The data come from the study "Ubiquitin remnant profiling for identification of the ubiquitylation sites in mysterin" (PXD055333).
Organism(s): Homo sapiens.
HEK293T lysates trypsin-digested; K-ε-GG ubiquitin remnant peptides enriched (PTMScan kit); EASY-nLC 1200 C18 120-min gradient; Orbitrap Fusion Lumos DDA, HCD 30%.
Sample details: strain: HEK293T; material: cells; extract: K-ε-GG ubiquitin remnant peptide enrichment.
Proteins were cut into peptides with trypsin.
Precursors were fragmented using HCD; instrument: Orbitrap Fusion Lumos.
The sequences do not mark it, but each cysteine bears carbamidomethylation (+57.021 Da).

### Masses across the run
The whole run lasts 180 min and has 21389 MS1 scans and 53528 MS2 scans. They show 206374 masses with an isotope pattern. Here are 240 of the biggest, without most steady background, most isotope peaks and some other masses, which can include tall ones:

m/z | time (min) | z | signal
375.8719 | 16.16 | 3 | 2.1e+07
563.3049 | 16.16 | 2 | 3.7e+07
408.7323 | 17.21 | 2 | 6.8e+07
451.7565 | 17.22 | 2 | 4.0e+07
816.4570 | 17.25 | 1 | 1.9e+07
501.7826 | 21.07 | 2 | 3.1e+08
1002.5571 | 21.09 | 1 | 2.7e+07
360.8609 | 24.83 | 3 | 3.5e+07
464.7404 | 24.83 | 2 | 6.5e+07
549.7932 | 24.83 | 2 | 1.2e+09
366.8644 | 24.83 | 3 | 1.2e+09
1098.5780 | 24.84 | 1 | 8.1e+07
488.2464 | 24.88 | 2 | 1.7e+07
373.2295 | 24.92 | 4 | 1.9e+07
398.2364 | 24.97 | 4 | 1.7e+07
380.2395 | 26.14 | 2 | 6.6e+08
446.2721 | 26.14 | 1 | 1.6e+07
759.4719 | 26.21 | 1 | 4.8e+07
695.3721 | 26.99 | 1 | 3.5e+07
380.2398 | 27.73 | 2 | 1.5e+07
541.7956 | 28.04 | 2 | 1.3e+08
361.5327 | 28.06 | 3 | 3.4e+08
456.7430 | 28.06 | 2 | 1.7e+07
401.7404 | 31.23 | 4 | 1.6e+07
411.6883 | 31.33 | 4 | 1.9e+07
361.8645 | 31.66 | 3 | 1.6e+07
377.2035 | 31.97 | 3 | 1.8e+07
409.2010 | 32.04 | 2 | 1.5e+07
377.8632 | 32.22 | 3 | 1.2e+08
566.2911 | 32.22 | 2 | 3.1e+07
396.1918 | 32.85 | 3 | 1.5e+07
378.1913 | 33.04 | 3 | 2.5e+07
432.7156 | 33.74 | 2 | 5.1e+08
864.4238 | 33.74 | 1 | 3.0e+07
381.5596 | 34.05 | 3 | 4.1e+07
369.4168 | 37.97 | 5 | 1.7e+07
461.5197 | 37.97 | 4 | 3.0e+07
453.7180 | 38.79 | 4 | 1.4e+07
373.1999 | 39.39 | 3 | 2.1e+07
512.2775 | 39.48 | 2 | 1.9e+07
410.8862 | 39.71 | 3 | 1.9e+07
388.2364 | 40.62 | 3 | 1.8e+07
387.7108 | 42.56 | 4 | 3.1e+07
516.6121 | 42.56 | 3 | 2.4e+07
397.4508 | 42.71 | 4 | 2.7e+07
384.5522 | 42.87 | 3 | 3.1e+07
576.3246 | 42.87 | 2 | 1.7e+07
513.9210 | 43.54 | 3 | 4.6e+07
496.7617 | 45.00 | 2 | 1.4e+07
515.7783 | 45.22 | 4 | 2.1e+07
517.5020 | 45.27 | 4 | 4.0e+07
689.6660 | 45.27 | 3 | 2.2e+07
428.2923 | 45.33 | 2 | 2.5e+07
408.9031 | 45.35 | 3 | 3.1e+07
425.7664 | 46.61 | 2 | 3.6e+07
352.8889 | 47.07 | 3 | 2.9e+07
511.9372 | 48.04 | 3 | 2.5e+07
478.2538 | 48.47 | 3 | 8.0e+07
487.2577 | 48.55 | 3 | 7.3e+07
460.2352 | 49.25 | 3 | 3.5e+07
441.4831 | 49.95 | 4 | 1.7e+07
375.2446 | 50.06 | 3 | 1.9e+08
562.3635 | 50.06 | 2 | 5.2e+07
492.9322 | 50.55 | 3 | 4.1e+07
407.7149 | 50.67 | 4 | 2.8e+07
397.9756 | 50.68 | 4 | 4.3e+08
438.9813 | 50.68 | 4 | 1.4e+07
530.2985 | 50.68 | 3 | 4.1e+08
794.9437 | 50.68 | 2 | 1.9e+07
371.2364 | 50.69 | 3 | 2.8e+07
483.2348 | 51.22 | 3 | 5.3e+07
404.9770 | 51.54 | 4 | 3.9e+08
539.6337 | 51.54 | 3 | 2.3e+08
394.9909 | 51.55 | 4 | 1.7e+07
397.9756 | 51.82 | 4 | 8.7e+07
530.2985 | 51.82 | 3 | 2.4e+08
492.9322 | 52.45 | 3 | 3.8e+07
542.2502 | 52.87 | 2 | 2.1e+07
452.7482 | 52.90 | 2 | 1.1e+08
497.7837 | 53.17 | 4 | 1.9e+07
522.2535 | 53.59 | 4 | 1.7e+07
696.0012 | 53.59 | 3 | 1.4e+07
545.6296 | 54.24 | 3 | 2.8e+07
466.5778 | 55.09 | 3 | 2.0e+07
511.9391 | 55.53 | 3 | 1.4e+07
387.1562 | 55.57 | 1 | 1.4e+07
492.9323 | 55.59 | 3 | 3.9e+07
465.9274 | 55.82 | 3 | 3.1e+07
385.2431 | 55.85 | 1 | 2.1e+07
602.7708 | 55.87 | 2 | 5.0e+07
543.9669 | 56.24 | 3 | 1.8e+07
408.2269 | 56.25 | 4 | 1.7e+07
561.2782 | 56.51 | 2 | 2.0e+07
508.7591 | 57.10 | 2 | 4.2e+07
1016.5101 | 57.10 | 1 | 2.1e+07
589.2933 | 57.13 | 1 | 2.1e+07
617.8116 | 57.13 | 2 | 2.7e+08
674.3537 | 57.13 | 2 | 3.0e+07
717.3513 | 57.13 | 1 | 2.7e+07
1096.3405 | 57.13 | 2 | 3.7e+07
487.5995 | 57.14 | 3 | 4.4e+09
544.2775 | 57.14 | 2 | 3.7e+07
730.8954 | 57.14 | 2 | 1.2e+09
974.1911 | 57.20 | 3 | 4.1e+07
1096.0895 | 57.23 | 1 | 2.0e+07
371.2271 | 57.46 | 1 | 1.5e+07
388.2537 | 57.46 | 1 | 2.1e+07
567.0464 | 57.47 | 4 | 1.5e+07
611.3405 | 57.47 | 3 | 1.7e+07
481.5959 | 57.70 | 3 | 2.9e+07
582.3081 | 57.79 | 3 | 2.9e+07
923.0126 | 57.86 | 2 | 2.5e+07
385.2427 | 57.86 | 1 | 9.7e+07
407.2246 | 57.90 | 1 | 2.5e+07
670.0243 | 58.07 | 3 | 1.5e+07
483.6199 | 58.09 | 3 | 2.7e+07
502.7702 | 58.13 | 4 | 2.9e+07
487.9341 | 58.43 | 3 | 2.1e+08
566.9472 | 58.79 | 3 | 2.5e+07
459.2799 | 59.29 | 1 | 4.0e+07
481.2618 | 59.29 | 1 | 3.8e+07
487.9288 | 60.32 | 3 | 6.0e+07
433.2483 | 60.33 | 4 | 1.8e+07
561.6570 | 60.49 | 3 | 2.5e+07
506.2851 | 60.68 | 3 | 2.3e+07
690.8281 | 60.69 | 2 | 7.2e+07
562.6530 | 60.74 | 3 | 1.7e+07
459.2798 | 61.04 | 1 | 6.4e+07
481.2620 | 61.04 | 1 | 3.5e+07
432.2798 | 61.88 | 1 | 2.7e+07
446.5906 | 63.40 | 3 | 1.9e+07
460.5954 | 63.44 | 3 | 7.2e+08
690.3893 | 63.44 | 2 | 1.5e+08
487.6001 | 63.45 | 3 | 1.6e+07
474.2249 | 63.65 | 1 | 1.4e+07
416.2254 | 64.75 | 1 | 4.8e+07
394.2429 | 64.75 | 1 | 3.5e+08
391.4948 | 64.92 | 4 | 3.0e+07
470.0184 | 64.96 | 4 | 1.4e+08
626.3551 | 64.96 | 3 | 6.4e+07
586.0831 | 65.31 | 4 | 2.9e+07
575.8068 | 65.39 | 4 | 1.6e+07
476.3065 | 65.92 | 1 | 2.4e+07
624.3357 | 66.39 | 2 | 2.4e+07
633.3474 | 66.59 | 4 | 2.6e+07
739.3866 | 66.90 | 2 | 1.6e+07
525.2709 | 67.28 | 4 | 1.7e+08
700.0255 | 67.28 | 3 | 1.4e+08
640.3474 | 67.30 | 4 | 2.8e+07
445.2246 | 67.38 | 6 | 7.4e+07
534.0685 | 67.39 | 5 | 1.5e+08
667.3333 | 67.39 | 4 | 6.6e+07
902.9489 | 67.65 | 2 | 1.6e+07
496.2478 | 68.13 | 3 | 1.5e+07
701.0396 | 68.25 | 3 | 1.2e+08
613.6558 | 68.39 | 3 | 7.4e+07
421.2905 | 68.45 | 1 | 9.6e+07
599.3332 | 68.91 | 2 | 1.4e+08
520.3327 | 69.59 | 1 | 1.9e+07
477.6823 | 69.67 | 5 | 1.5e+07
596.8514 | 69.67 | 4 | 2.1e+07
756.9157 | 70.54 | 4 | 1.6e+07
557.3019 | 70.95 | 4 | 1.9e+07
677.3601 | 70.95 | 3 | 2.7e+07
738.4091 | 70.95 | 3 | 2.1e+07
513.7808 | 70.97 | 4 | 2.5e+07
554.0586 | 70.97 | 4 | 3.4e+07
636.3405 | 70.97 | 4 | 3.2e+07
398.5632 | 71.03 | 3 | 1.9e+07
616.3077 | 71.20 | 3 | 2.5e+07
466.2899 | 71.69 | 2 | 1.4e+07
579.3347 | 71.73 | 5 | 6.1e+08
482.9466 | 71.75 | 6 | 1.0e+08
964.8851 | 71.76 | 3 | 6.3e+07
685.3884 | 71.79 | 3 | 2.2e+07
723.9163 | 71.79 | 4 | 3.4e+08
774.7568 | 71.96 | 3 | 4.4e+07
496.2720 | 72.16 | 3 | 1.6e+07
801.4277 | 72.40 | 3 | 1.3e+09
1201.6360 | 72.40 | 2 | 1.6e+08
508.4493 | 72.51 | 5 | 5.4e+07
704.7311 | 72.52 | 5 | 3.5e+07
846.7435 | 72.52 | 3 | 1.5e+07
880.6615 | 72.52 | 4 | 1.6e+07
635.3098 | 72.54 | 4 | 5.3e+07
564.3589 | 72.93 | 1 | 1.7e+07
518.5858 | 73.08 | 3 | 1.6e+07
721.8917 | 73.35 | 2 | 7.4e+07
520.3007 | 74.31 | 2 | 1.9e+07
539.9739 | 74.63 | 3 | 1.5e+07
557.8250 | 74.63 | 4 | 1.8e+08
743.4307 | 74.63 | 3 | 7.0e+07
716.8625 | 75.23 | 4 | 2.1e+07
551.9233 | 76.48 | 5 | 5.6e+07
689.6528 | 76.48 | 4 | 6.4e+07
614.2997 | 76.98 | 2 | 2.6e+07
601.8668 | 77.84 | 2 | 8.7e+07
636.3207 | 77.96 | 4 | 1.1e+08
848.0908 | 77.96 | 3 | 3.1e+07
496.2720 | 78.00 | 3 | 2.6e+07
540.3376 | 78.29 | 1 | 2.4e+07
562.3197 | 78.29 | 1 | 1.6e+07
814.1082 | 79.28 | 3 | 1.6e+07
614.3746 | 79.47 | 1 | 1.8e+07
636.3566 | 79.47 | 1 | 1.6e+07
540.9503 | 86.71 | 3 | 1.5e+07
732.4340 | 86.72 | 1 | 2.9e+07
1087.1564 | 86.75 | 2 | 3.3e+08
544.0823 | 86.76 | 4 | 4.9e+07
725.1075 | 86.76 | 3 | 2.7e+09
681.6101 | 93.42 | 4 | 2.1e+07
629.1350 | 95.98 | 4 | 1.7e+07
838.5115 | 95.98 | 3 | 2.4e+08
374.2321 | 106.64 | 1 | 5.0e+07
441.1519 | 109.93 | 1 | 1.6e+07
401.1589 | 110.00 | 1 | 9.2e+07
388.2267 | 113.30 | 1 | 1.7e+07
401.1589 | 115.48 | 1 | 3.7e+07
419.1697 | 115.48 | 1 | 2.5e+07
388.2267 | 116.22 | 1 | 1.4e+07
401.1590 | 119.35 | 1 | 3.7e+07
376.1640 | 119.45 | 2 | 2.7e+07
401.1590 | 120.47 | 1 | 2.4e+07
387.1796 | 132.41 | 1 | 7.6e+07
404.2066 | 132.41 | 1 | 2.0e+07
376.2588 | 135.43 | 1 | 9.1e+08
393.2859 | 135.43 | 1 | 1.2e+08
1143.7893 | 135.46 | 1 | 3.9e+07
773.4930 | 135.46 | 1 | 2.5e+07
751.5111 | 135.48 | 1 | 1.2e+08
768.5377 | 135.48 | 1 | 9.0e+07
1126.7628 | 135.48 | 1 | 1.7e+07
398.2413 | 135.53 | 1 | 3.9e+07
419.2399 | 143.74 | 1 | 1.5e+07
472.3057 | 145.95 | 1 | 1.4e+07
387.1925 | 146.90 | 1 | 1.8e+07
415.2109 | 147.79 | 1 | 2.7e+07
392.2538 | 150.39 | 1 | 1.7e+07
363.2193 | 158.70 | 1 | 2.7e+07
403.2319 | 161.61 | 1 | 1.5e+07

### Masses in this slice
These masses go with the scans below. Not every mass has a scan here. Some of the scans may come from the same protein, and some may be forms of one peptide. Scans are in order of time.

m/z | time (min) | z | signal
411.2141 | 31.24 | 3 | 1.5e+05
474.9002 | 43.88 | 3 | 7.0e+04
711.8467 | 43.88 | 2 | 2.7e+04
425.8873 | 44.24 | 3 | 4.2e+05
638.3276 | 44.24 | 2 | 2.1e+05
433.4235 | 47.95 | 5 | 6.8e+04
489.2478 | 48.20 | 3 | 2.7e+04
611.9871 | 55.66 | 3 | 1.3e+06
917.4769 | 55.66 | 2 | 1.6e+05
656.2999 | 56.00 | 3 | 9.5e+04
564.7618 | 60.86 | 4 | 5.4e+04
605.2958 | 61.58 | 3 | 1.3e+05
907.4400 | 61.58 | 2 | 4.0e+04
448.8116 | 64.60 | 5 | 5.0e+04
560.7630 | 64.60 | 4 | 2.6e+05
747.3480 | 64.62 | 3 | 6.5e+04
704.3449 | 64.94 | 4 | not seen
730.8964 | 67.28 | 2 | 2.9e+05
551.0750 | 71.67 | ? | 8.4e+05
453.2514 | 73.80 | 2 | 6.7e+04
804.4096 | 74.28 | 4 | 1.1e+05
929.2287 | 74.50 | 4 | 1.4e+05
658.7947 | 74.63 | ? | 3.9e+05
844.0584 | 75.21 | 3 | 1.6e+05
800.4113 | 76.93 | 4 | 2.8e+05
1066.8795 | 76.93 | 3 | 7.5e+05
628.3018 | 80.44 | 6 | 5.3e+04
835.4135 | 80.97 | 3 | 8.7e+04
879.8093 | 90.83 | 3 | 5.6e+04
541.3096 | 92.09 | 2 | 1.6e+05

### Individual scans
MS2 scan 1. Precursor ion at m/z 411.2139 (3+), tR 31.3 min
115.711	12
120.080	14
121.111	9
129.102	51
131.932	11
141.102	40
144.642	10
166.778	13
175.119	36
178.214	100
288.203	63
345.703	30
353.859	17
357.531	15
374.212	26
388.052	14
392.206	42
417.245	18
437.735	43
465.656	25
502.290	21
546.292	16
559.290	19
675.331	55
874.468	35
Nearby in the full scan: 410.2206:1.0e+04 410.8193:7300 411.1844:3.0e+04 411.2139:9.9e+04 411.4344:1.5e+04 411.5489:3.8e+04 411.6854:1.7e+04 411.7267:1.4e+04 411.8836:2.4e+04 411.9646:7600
Marked peaks: 175.119 -> y1 +R, 288.203 -> y2 +L, 417.245 -> y3 +E, 546.292 -> y4 +E, 675.331 -> y5 +E, 874.468 -> y7 +AK, 437.735 -> y7++
ID: DK[+114.0429]AKEEELR (confident, 98%)
Protein: KH domain-containing, RNA-binding, signal transduction-associated protein 1 (KHDRBS1, Q07666) (or a close relative)

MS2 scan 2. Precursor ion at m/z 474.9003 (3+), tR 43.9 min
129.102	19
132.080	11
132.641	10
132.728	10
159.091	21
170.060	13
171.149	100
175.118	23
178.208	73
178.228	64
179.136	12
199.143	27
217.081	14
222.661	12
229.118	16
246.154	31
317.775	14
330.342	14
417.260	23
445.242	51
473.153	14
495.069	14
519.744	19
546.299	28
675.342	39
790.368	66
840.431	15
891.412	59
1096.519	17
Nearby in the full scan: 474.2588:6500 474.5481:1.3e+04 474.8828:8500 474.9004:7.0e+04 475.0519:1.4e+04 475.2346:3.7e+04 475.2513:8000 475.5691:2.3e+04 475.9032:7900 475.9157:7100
Marked peaks: 175.118 -> y1 +R, 417.260 -> y2 +K[+114.0429], 546.299 -> y3 +E, 675.342 -> y4 +E, 790.368 -> y5 +D, 891.412 -> y6 +T, 519.744 -> y7++ +F, 199.143 -> b2 +VV, 171.149 -> a2, 217.081 -> internal TD, 229.118 -> internal VE
ID: VVEGFTDEEK[+114.0429]R (confident, 99%)
Protein: Ubiquitin-protein ligase E3C (UBE3C, Q15386)

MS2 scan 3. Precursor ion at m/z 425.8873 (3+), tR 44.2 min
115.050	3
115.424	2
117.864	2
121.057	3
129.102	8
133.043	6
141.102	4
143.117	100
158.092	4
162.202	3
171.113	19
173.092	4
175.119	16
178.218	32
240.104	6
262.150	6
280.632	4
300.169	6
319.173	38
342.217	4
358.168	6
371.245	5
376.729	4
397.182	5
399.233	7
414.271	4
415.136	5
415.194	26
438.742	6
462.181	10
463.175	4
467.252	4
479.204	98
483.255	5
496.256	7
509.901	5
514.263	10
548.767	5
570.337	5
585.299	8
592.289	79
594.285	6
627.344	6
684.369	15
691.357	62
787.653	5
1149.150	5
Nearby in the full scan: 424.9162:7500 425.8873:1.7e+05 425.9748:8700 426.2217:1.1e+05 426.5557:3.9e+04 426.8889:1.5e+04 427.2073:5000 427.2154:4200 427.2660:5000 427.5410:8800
Marked peaks: 175.119 -> y1 +R, 262.150 -> y2 +S, 319.173 -> y3 +G, 479.204 -> y4 +C, 240.104 -> y4++, 592.289 -> y5 +I, 691.357 -> y6 +V, 467.252 -> y7++ +K[+114.0429], 171.113 -> b2 +GL, 585.299 -> b5 +DGK[+114.0429], 684.369 -> b6 +V, 399.233 -> b7++ +I, 158.092 -> y1-NH3, 462.181 -> y4-NH3, 143.117 -> a2, 300.169 -> internal GK[+114.0429], 342.217 -> internal K[+114.0429]V, 415.194 -> internal DGK[+114.0429], 514.263 -> internal DGK[+114.0429]V, 133.043 -> immonium C(cam)
ID: GLDGK[+114.0429]VICGSR (confident, 99%)
Protein: Serine/arginine-rich splicing factor 7 (SRSF7, Q16629)

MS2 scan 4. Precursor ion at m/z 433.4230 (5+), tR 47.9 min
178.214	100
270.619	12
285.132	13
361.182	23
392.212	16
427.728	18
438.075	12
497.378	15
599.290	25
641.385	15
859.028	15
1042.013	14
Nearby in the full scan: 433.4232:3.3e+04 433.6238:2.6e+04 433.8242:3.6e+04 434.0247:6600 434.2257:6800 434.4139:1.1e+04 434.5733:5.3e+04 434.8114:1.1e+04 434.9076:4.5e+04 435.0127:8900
Marked peaks: 361.182 -> y3 +EGR, 599.290 -> y5 +TH, 392.212 -> y7++ +AI, 427.728 -> y8++ +A
ID: LLFHPNCGQK[+114.0429]AAITHEGR (possible, 60%)
Protein: Neuralized-like protein 4 (NEURL4, Q96JN8), if the peptide is right

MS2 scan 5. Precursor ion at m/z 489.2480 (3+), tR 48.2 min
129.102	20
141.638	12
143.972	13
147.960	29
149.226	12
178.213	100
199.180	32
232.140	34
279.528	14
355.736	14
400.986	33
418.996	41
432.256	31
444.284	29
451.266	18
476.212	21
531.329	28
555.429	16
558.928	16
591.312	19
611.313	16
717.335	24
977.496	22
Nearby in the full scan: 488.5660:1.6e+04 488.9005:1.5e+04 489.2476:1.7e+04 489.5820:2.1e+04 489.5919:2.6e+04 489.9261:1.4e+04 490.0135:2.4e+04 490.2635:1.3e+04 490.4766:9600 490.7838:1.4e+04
Marked peaks: none made
ID: no confident match

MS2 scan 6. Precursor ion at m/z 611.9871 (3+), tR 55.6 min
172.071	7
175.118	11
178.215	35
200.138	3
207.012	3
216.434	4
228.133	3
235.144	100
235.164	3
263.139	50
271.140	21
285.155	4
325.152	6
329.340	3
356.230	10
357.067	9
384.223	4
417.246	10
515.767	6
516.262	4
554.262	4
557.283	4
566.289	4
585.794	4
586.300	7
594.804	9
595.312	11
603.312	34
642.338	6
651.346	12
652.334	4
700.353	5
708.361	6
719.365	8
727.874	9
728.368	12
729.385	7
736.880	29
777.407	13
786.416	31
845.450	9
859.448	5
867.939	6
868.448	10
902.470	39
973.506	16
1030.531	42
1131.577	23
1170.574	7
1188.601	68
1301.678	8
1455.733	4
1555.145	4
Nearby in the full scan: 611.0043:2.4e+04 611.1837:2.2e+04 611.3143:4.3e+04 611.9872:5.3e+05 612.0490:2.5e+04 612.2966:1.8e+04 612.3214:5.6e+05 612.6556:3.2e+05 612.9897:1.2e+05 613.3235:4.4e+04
Marked peaks: 175.118 -> y1 +R, 417.246 -> y3 +LE, 603.312 -> y5 +GE, 845.450 -> y6 +K[+114.0429], 902.470 -> y7 +G, 973.506 -> y8 +A, 1030.531 -> y9 +G, 515.767 -> y9++, 1131.577 -> y10 +T, 566.289 -> y10++, 1188.601 -> y11 +G, 594.804 -> y11++, 1301.678 -> y12 +L, 651.346 -> y12++, 708.361 -> y13++ +N, 736.880 -> y14++ +G, 786.416 -> y15++ +V, 867.939 -> y16++ +Y, 263.139 -> b2 +VY, 557.283 -> y10-H2O++, 1170.574 -> y11-H2O, 585.794 -> y11-H2O++, 642.338 -> y12-H2O++, 1455.733 -> y14-NH3, 727.874 -> y14-H2O++, 728.368 -> y14-NH3++, 777.407 -> y15-H2O++, 700.353 -> b14-H2O++, 235.144 -> a2, 172.071 -> internal GN, 200.138 -> internal NL-CO, 228.133 -> internal NL, 271.140 -> internal VGN, 285.155 -> internal GNL, 384.223 -> internal VGNL, 868.448 -> y16++ isotope
ID: VYVGNLGTGAGK[+114.0429]GELER (confident, 99%)
Protein: Serine/arginine-rich splicing factor 7 (SRSF7, Q16629)

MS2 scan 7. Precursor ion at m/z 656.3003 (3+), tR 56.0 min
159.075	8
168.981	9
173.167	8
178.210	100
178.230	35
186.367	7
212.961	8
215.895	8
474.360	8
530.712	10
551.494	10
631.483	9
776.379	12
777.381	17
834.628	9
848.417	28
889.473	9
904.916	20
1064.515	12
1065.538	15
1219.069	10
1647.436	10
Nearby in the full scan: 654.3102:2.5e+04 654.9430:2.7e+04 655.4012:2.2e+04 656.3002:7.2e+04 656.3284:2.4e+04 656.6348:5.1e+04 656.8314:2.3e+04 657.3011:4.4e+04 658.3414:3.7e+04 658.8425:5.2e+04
Marked peaks: 777.381 -> y7, 848.417 -> y8 +A, 904.916 -> y16++, 159.075 -> b2 +SA
ID: SAGTQGDMEK[+114.0429]ADMVDGIK (possible, 60%)
Protein: Neuralized-like protein 4 (NEURL4, Q96JN8), if the peptide is right

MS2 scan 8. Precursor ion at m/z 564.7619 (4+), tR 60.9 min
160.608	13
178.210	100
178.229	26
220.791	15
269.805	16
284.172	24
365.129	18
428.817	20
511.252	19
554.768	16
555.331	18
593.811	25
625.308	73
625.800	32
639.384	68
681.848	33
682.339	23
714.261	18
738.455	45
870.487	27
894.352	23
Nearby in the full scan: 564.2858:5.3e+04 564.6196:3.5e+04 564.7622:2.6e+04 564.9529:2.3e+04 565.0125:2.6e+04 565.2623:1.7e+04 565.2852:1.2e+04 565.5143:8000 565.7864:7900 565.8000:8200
Marked peaks: 511.252 -> y7++, 625.308 -> y9++ +DL, 681.848 -> y10++ +L, 894.352 -> b7, 714.261 -> b6-NH3
ID: KDDEENYLDLFSHK[+114.0429]NM[+15.9949]K (possible, 40%); or KDDEENYLDLFSHKNM[+15.9949]K[+114.0429] (unlikely, 20%)
The fragments leave the site open.
Protein: KH domain-containing, RNA-binding, signal transduction-associated protein 1 (KHDRBS1, Q07666), if the peptide is right

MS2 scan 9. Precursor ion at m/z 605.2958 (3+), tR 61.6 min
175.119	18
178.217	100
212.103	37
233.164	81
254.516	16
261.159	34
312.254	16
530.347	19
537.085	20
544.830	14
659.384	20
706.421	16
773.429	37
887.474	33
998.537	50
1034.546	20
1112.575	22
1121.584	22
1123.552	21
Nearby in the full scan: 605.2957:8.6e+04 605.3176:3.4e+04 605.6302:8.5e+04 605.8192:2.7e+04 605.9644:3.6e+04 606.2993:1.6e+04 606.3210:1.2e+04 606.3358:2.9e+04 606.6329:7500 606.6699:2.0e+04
Marked peaks: 175.119 -> y1 +R, 530.347 -> y3 +LK[+114.0429], 659.384 -> y4 +E, 773.429 -> y5 +N, 887.474 -> y6 +N, 1034.546 -> y7 +F, 1121.584 -> y8 +S, 261.159 -> b2 +FL, 233.164 -> a2
ID: FLESTDSFNNELK[+114.0429]R (confident, 99%)
Protein: SWI/SNF-related matrix-associated actin-dependent regulator of chromatin subfamily E member 1 (SMARCE1, Q969G3)

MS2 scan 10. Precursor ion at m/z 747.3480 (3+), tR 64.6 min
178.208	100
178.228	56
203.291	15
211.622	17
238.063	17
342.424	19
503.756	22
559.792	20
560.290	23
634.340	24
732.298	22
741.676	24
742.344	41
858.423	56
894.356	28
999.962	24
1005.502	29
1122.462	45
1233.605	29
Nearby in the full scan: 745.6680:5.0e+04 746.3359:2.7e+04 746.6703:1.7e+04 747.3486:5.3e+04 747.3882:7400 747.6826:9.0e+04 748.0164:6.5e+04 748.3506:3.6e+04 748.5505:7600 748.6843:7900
Marked peaks: 634.340 -> y4, 858.423 -> y6 +SH, 1005.502 -> y7 +F, 559.792 -> y8++ +L, 1233.605 -> y9 +D, 894.356 -> b7, 1122.462 -> b9 +LD, 741.676 -> prec-NH3+++, 560.290 -> y8++ isotope
ID: KDDEENYLDLFSHK[+114.0429]NMK (probable, 85%)
Protein: KH domain-containing, RNA-binding, signal transduction-associated protein 1 (KHDRBS1, Q07666)

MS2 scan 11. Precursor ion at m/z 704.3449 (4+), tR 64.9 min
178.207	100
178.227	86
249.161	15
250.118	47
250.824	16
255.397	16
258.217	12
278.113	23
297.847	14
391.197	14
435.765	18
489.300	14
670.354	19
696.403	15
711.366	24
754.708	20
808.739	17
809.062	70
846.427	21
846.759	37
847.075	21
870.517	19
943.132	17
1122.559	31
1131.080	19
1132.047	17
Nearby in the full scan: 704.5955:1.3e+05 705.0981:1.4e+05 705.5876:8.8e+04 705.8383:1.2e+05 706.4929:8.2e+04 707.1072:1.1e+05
Marked peaks: 870.517 -> y6, 435.765 -> y6++, 670.354 -> y10++, 711.366 -> y17+++, 808.739 -> y19+++ +YE, 846.427 -> y20+++ +I, 278.113 -> b2 +NY, 391.197 -> b3 +I, 1122.559 -> y18-NH3++, 250.118 -> a2, 696.403 -> internal PDLKK[+114.0429], 846.759 -> y20+++ isotope
ID: NYIYEDAYDKLSPENEPDLKK[+114.0429]R (unlikely, 35%); or NYIYEDAYDKLSPENEPDLK[+114.0429]KR (unlikely, 25%)
The fragments leave the site open.
Protein: Ubiquitin-protein ligase E3C (UBE3C, Q15386), if the peptide is right

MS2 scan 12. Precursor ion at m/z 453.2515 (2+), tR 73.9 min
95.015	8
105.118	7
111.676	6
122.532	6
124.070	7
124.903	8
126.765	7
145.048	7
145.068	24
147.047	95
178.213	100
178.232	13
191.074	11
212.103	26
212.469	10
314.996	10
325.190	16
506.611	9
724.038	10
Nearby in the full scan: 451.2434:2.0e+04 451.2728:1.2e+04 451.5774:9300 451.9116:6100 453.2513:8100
Marked peaks: 212.103 -> b2 +NP, 325.190 -> b3 +I
ID: NPIYRSR (possible, 60%)
Protein: SLIT and NTRK-like protein 5 (SLITRK5, O94991), if the peptide is right

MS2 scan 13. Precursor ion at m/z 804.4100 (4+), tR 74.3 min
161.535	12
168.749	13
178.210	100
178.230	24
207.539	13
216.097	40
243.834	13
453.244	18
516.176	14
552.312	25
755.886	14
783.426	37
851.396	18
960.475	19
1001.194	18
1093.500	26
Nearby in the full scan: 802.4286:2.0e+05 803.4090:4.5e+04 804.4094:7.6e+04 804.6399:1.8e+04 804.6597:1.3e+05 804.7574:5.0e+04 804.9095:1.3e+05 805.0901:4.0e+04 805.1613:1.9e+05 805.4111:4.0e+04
Marked peaks: 851.396 -> y7, 1093.500 -> y9 +NQ, 960.475 -> y15++, 216.097 -> b2 +SQ, 453.244 -> internal PLQN, 552.312 -> internal PLQNV
ID: SQPLQNVSTVLQK[+114.0429]PNPLYNQNTDM[+15.9949]VQK (possible, 60%)
Protein: Isoform 2 of Clathrin interactor 1 (CLINT1, Q14677-2), if the peptide is right

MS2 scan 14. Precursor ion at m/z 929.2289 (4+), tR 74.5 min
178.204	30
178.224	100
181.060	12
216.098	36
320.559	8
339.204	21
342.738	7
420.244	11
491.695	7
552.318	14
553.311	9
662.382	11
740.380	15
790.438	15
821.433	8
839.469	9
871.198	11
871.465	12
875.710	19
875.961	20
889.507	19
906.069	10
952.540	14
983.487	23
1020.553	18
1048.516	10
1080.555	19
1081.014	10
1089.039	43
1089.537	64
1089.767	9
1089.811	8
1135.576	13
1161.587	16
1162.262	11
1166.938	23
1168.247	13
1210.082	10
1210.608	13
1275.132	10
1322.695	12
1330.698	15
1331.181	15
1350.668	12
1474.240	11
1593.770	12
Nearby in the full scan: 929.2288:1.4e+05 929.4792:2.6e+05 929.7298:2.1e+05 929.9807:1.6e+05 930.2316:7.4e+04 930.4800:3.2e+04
Marked peaks: 420.244 -> y4, 662.382 -> y5 +K[+114.0429], 790.438 -> y6 +Q, 889.507 -> y7 +V, 1020.553 -> y8 +M, 1135.576 -> y9 +D, 1350.668 -> y11 +NT, 983.487 -> y16++, 1089.039 -> y18++ +PN, 1474.240 -> y24++, 1166.938 -> y29+++, 216.098 -> b2 +SQ, 339.204 -> internal QPL, 1089.537 -> y18++ isotope
ID: SQPLQNVSTVLQK[+114.0429]PNPLYNQNTDMVQK[+114.0429]SVSK (unlikely, 25%)
Protein: Isoform 2 of Clathrin interactor 1 (CLINT1, Q14677-2), if the peptide is right

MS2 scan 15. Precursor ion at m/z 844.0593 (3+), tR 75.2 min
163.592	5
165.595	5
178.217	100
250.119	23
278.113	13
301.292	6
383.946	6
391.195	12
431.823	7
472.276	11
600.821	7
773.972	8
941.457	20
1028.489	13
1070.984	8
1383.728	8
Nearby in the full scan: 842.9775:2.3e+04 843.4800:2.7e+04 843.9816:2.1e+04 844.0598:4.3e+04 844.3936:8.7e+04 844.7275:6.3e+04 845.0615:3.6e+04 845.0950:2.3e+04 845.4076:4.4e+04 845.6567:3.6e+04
Marked peaks: 472.276 -> y4, 941.457 -> y8, 1028.489 -> y9 +S, 278.113 -> b2 +NY, 391.195 -> b3 +I, 250.119 -> a2
ID: NYIYEDAYDK[+114.0429]LSPENEPDLK (probable, 90%)
Protein: Ubiquitin-protein ligase E3C (UBE3C, Q15386)

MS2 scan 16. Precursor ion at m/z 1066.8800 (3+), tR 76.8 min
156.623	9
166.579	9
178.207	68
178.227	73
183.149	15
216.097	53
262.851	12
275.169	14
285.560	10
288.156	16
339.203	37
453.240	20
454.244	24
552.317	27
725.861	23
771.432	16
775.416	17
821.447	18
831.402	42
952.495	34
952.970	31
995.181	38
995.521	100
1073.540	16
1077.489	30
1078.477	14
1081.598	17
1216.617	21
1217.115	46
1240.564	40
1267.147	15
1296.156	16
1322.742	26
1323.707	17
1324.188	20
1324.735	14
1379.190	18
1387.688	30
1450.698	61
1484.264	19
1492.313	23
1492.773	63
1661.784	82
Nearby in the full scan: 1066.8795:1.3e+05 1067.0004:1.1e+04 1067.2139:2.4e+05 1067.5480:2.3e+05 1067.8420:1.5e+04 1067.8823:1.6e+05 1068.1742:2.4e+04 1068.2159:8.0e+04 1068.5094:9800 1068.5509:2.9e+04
Marked peaks: 275.169 -> y2 +QK, 1077.489 -> y9, 1240.564 -> y10 +Y, 1450.698 -> y12 +PL, 725.861 -> y12++, 1661.784 -> y14 +PN, 831.402 -> y14++, 1216.617 -> y20++, 995.181 -> y25+++, 216.097 -> b2 +SQ, 288.156 -> internal VST, 339.203 -> internal QPL, 552.317 -> internal PLQNV, 995.521 -> y25+++ isotope, 1217.115 -> y20++ isotope
ID: SQPLQNVSTVLQK[+114.0429]PNPLYNQNTDMVQK (probable, 90%)
Protein: Isoform 2 of Clathrin interactor 1 (CLINT1, Q14677-2)

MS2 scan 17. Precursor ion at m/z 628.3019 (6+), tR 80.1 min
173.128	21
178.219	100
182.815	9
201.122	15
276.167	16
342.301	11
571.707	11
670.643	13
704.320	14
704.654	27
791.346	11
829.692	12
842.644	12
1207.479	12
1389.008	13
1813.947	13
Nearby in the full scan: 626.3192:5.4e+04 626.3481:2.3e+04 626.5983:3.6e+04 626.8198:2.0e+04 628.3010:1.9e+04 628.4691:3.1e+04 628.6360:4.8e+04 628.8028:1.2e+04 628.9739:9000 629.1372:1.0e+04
Marked peaks: none made
ID: unidentified

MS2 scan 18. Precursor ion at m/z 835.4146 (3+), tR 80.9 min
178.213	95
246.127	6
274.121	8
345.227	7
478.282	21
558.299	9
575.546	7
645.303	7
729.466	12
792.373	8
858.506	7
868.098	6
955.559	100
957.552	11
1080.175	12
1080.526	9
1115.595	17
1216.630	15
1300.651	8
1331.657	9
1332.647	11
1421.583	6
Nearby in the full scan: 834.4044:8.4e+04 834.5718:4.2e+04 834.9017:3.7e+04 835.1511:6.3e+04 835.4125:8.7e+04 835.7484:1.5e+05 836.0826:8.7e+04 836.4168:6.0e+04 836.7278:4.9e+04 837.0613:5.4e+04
Marked peaks: 345.227 -> y3 +GLR, 729.466 -> y7, 858.506 -> y8 +E, 955.559 -> y9 +P, 478.282 -> y9++, 1115.595 -> y10 +C, 558.299 -> y10++, 1216.630 -> y11 +T, 1331.657 -> y12 +D, 274.121 -> b2 +IC, 645.303 -> b4 +EK[+114.0429], 792.373 -> b5 +F, 1080.526 -> b18++, 246.127 -> a2
ID: ICEK[+114.0429]FGPNLDTCPEGTILGLR (confident, 99%)
Protein: Neuralized-like protein 4 (NEURL4, Q96JN8)

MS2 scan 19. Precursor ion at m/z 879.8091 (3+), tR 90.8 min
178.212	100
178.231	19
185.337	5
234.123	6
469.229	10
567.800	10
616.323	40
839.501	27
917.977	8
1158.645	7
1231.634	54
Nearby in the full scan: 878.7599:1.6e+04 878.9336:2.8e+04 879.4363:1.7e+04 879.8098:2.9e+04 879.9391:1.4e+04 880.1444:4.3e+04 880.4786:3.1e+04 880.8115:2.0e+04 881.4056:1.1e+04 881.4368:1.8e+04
Marked peaks: 567.800 -> y9++, 1231.634 -> y10 +P, 616.323 -> y10++, 839.501 -> b7, 469.229 -> internal PLEE
ID: LK[+114.0429]AELGIPLEEVPPEEINYLTR (possible, 60%)
Protein: Isopentenyl-diphosphate Delta-isomerase 1 (IDI1, Q13907), if the peptide is right

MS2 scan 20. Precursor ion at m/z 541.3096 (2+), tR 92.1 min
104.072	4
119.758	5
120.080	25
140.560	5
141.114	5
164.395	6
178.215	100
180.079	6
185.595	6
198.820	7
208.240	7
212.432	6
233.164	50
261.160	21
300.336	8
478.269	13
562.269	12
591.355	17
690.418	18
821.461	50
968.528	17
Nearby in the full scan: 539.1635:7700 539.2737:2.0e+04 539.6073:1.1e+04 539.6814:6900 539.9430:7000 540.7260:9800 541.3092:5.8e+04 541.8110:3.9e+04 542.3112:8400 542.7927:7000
Marked peaks: none made
ID: no reliable match

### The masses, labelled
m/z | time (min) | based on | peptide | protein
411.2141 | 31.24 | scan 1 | DK[+114.0429]AKEEELR | KHDRBS1 (or a close relative)
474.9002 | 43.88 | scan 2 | VVEGFTDEEK[+114.0429]R | UBE3C
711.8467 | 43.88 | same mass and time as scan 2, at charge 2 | VVEGFTDEEK[+114.0429]R | UBE3C
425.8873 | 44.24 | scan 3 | GLDGK[+114.0429]VICGSR | SRSF7
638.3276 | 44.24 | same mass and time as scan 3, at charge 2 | GLDGK[+114.0429]VICGSR | SRSF7
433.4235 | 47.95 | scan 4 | LLFHPNCGQK[+114.0429]AAITHEGR (uncertain) | NEURL4, if the peptide is right
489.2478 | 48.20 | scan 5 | unknown | -
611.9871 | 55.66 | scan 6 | VYVGNLGTGAGK[+114.0429]GELER | SRSF7
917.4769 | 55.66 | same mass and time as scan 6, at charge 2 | VYVGNLGTGAGK[+114.0429]GELER | SRSF7
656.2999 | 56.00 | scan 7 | SAGTQGDMEK[+114.0429]ADMVDGIK (uncertain) | NEURL4, if the peptide is right
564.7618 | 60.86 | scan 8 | KDDEENYLDLFSHK[+114.0429]NM[+15.9949]K (only a guess) | KHDRBS1, if the peptide is right
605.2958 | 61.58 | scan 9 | FLESTDSFNNELK[+114.0429]R | SMARCE1
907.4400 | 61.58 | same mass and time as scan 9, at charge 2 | FLESTDSFNNELK[+114.0429]R | SMARCE1
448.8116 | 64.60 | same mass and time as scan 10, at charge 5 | KDDEENYLDLFSHK[+114.0429]NMK | KHDRBS1
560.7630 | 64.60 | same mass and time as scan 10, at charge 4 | KDDEENYLDLFSHK[+114.0429]NMK | KHDRBS1
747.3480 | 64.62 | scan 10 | KDDEENYLDLFSHK[+114.0429]NMK | KHDRBS1
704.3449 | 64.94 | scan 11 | NYIYEDAYDKLSPENEPDLKK[+114.0429]R (only a guess) | UBE3C, if the peptide is right
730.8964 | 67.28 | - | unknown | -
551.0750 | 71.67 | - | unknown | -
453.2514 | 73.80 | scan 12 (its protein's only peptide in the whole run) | NPIYRSR (uncertain) | SLITRK5, if the peptide is right (rests on one peptide)
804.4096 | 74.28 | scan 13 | SQPLQNVSTVLQK[+114.0429]PNPLYNQNTDM[+15.9949]VQK (uncertain) | CLINT1, if the peptide is right
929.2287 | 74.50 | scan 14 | SQPLQNVSTVLQK[+114.0429]PNPLYNQNTDMVQK[+114.0429]SVSK (only a guess) | CLINT1, if the peptide is right
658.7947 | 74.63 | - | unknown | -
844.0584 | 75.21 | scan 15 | NYIYEDAYDK[+114.0429]LSPENEPDLK | UBE3C
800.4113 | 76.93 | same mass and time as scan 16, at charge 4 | SQPLQNVSTVLQK[+114.0429]PNPLYNQNTDMVQK | CLINT1
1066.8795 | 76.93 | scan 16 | SQPLQNVSTVLQK[+114.0429]PNPLYNQNTDMVQK | CLINT1
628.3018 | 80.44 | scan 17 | unknown | -
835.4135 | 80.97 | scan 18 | ICEK[+114.0429]FGPNLDTCPEGTILGLR | NEURL4
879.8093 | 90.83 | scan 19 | LK[+114.0429]AELGIPLEEVPPEEINYLTR (uncertain) | IDI1, if the peptide is right
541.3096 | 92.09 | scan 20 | unknown | -

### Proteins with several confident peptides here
- Scans 1 and 10: 2 peptides of KH domain-containing, RNA-binding, signal transduction-associated protein 1 (KHDRBS1, Q07666). These scans cover residues 139-155 and 205-213 of its 443 residues. 1 of the peptides could also come from a close relative. Scan 8 may belong here too.
- Scans 2 and 15: 2 peptides of Ubiquitin-protein ligase E3C (UBE3C, Q15386). These scans cover residues 730-749 and 999-1009 of its 1083 residues. Scan 11 may belong here too.
- Scans 3 and 6: 2 peptides of Serine/arginine-rich splicing factor 7 (SRSF7, Q16629). These scans cover residues 13-29 and 66-76 of its 238 residues.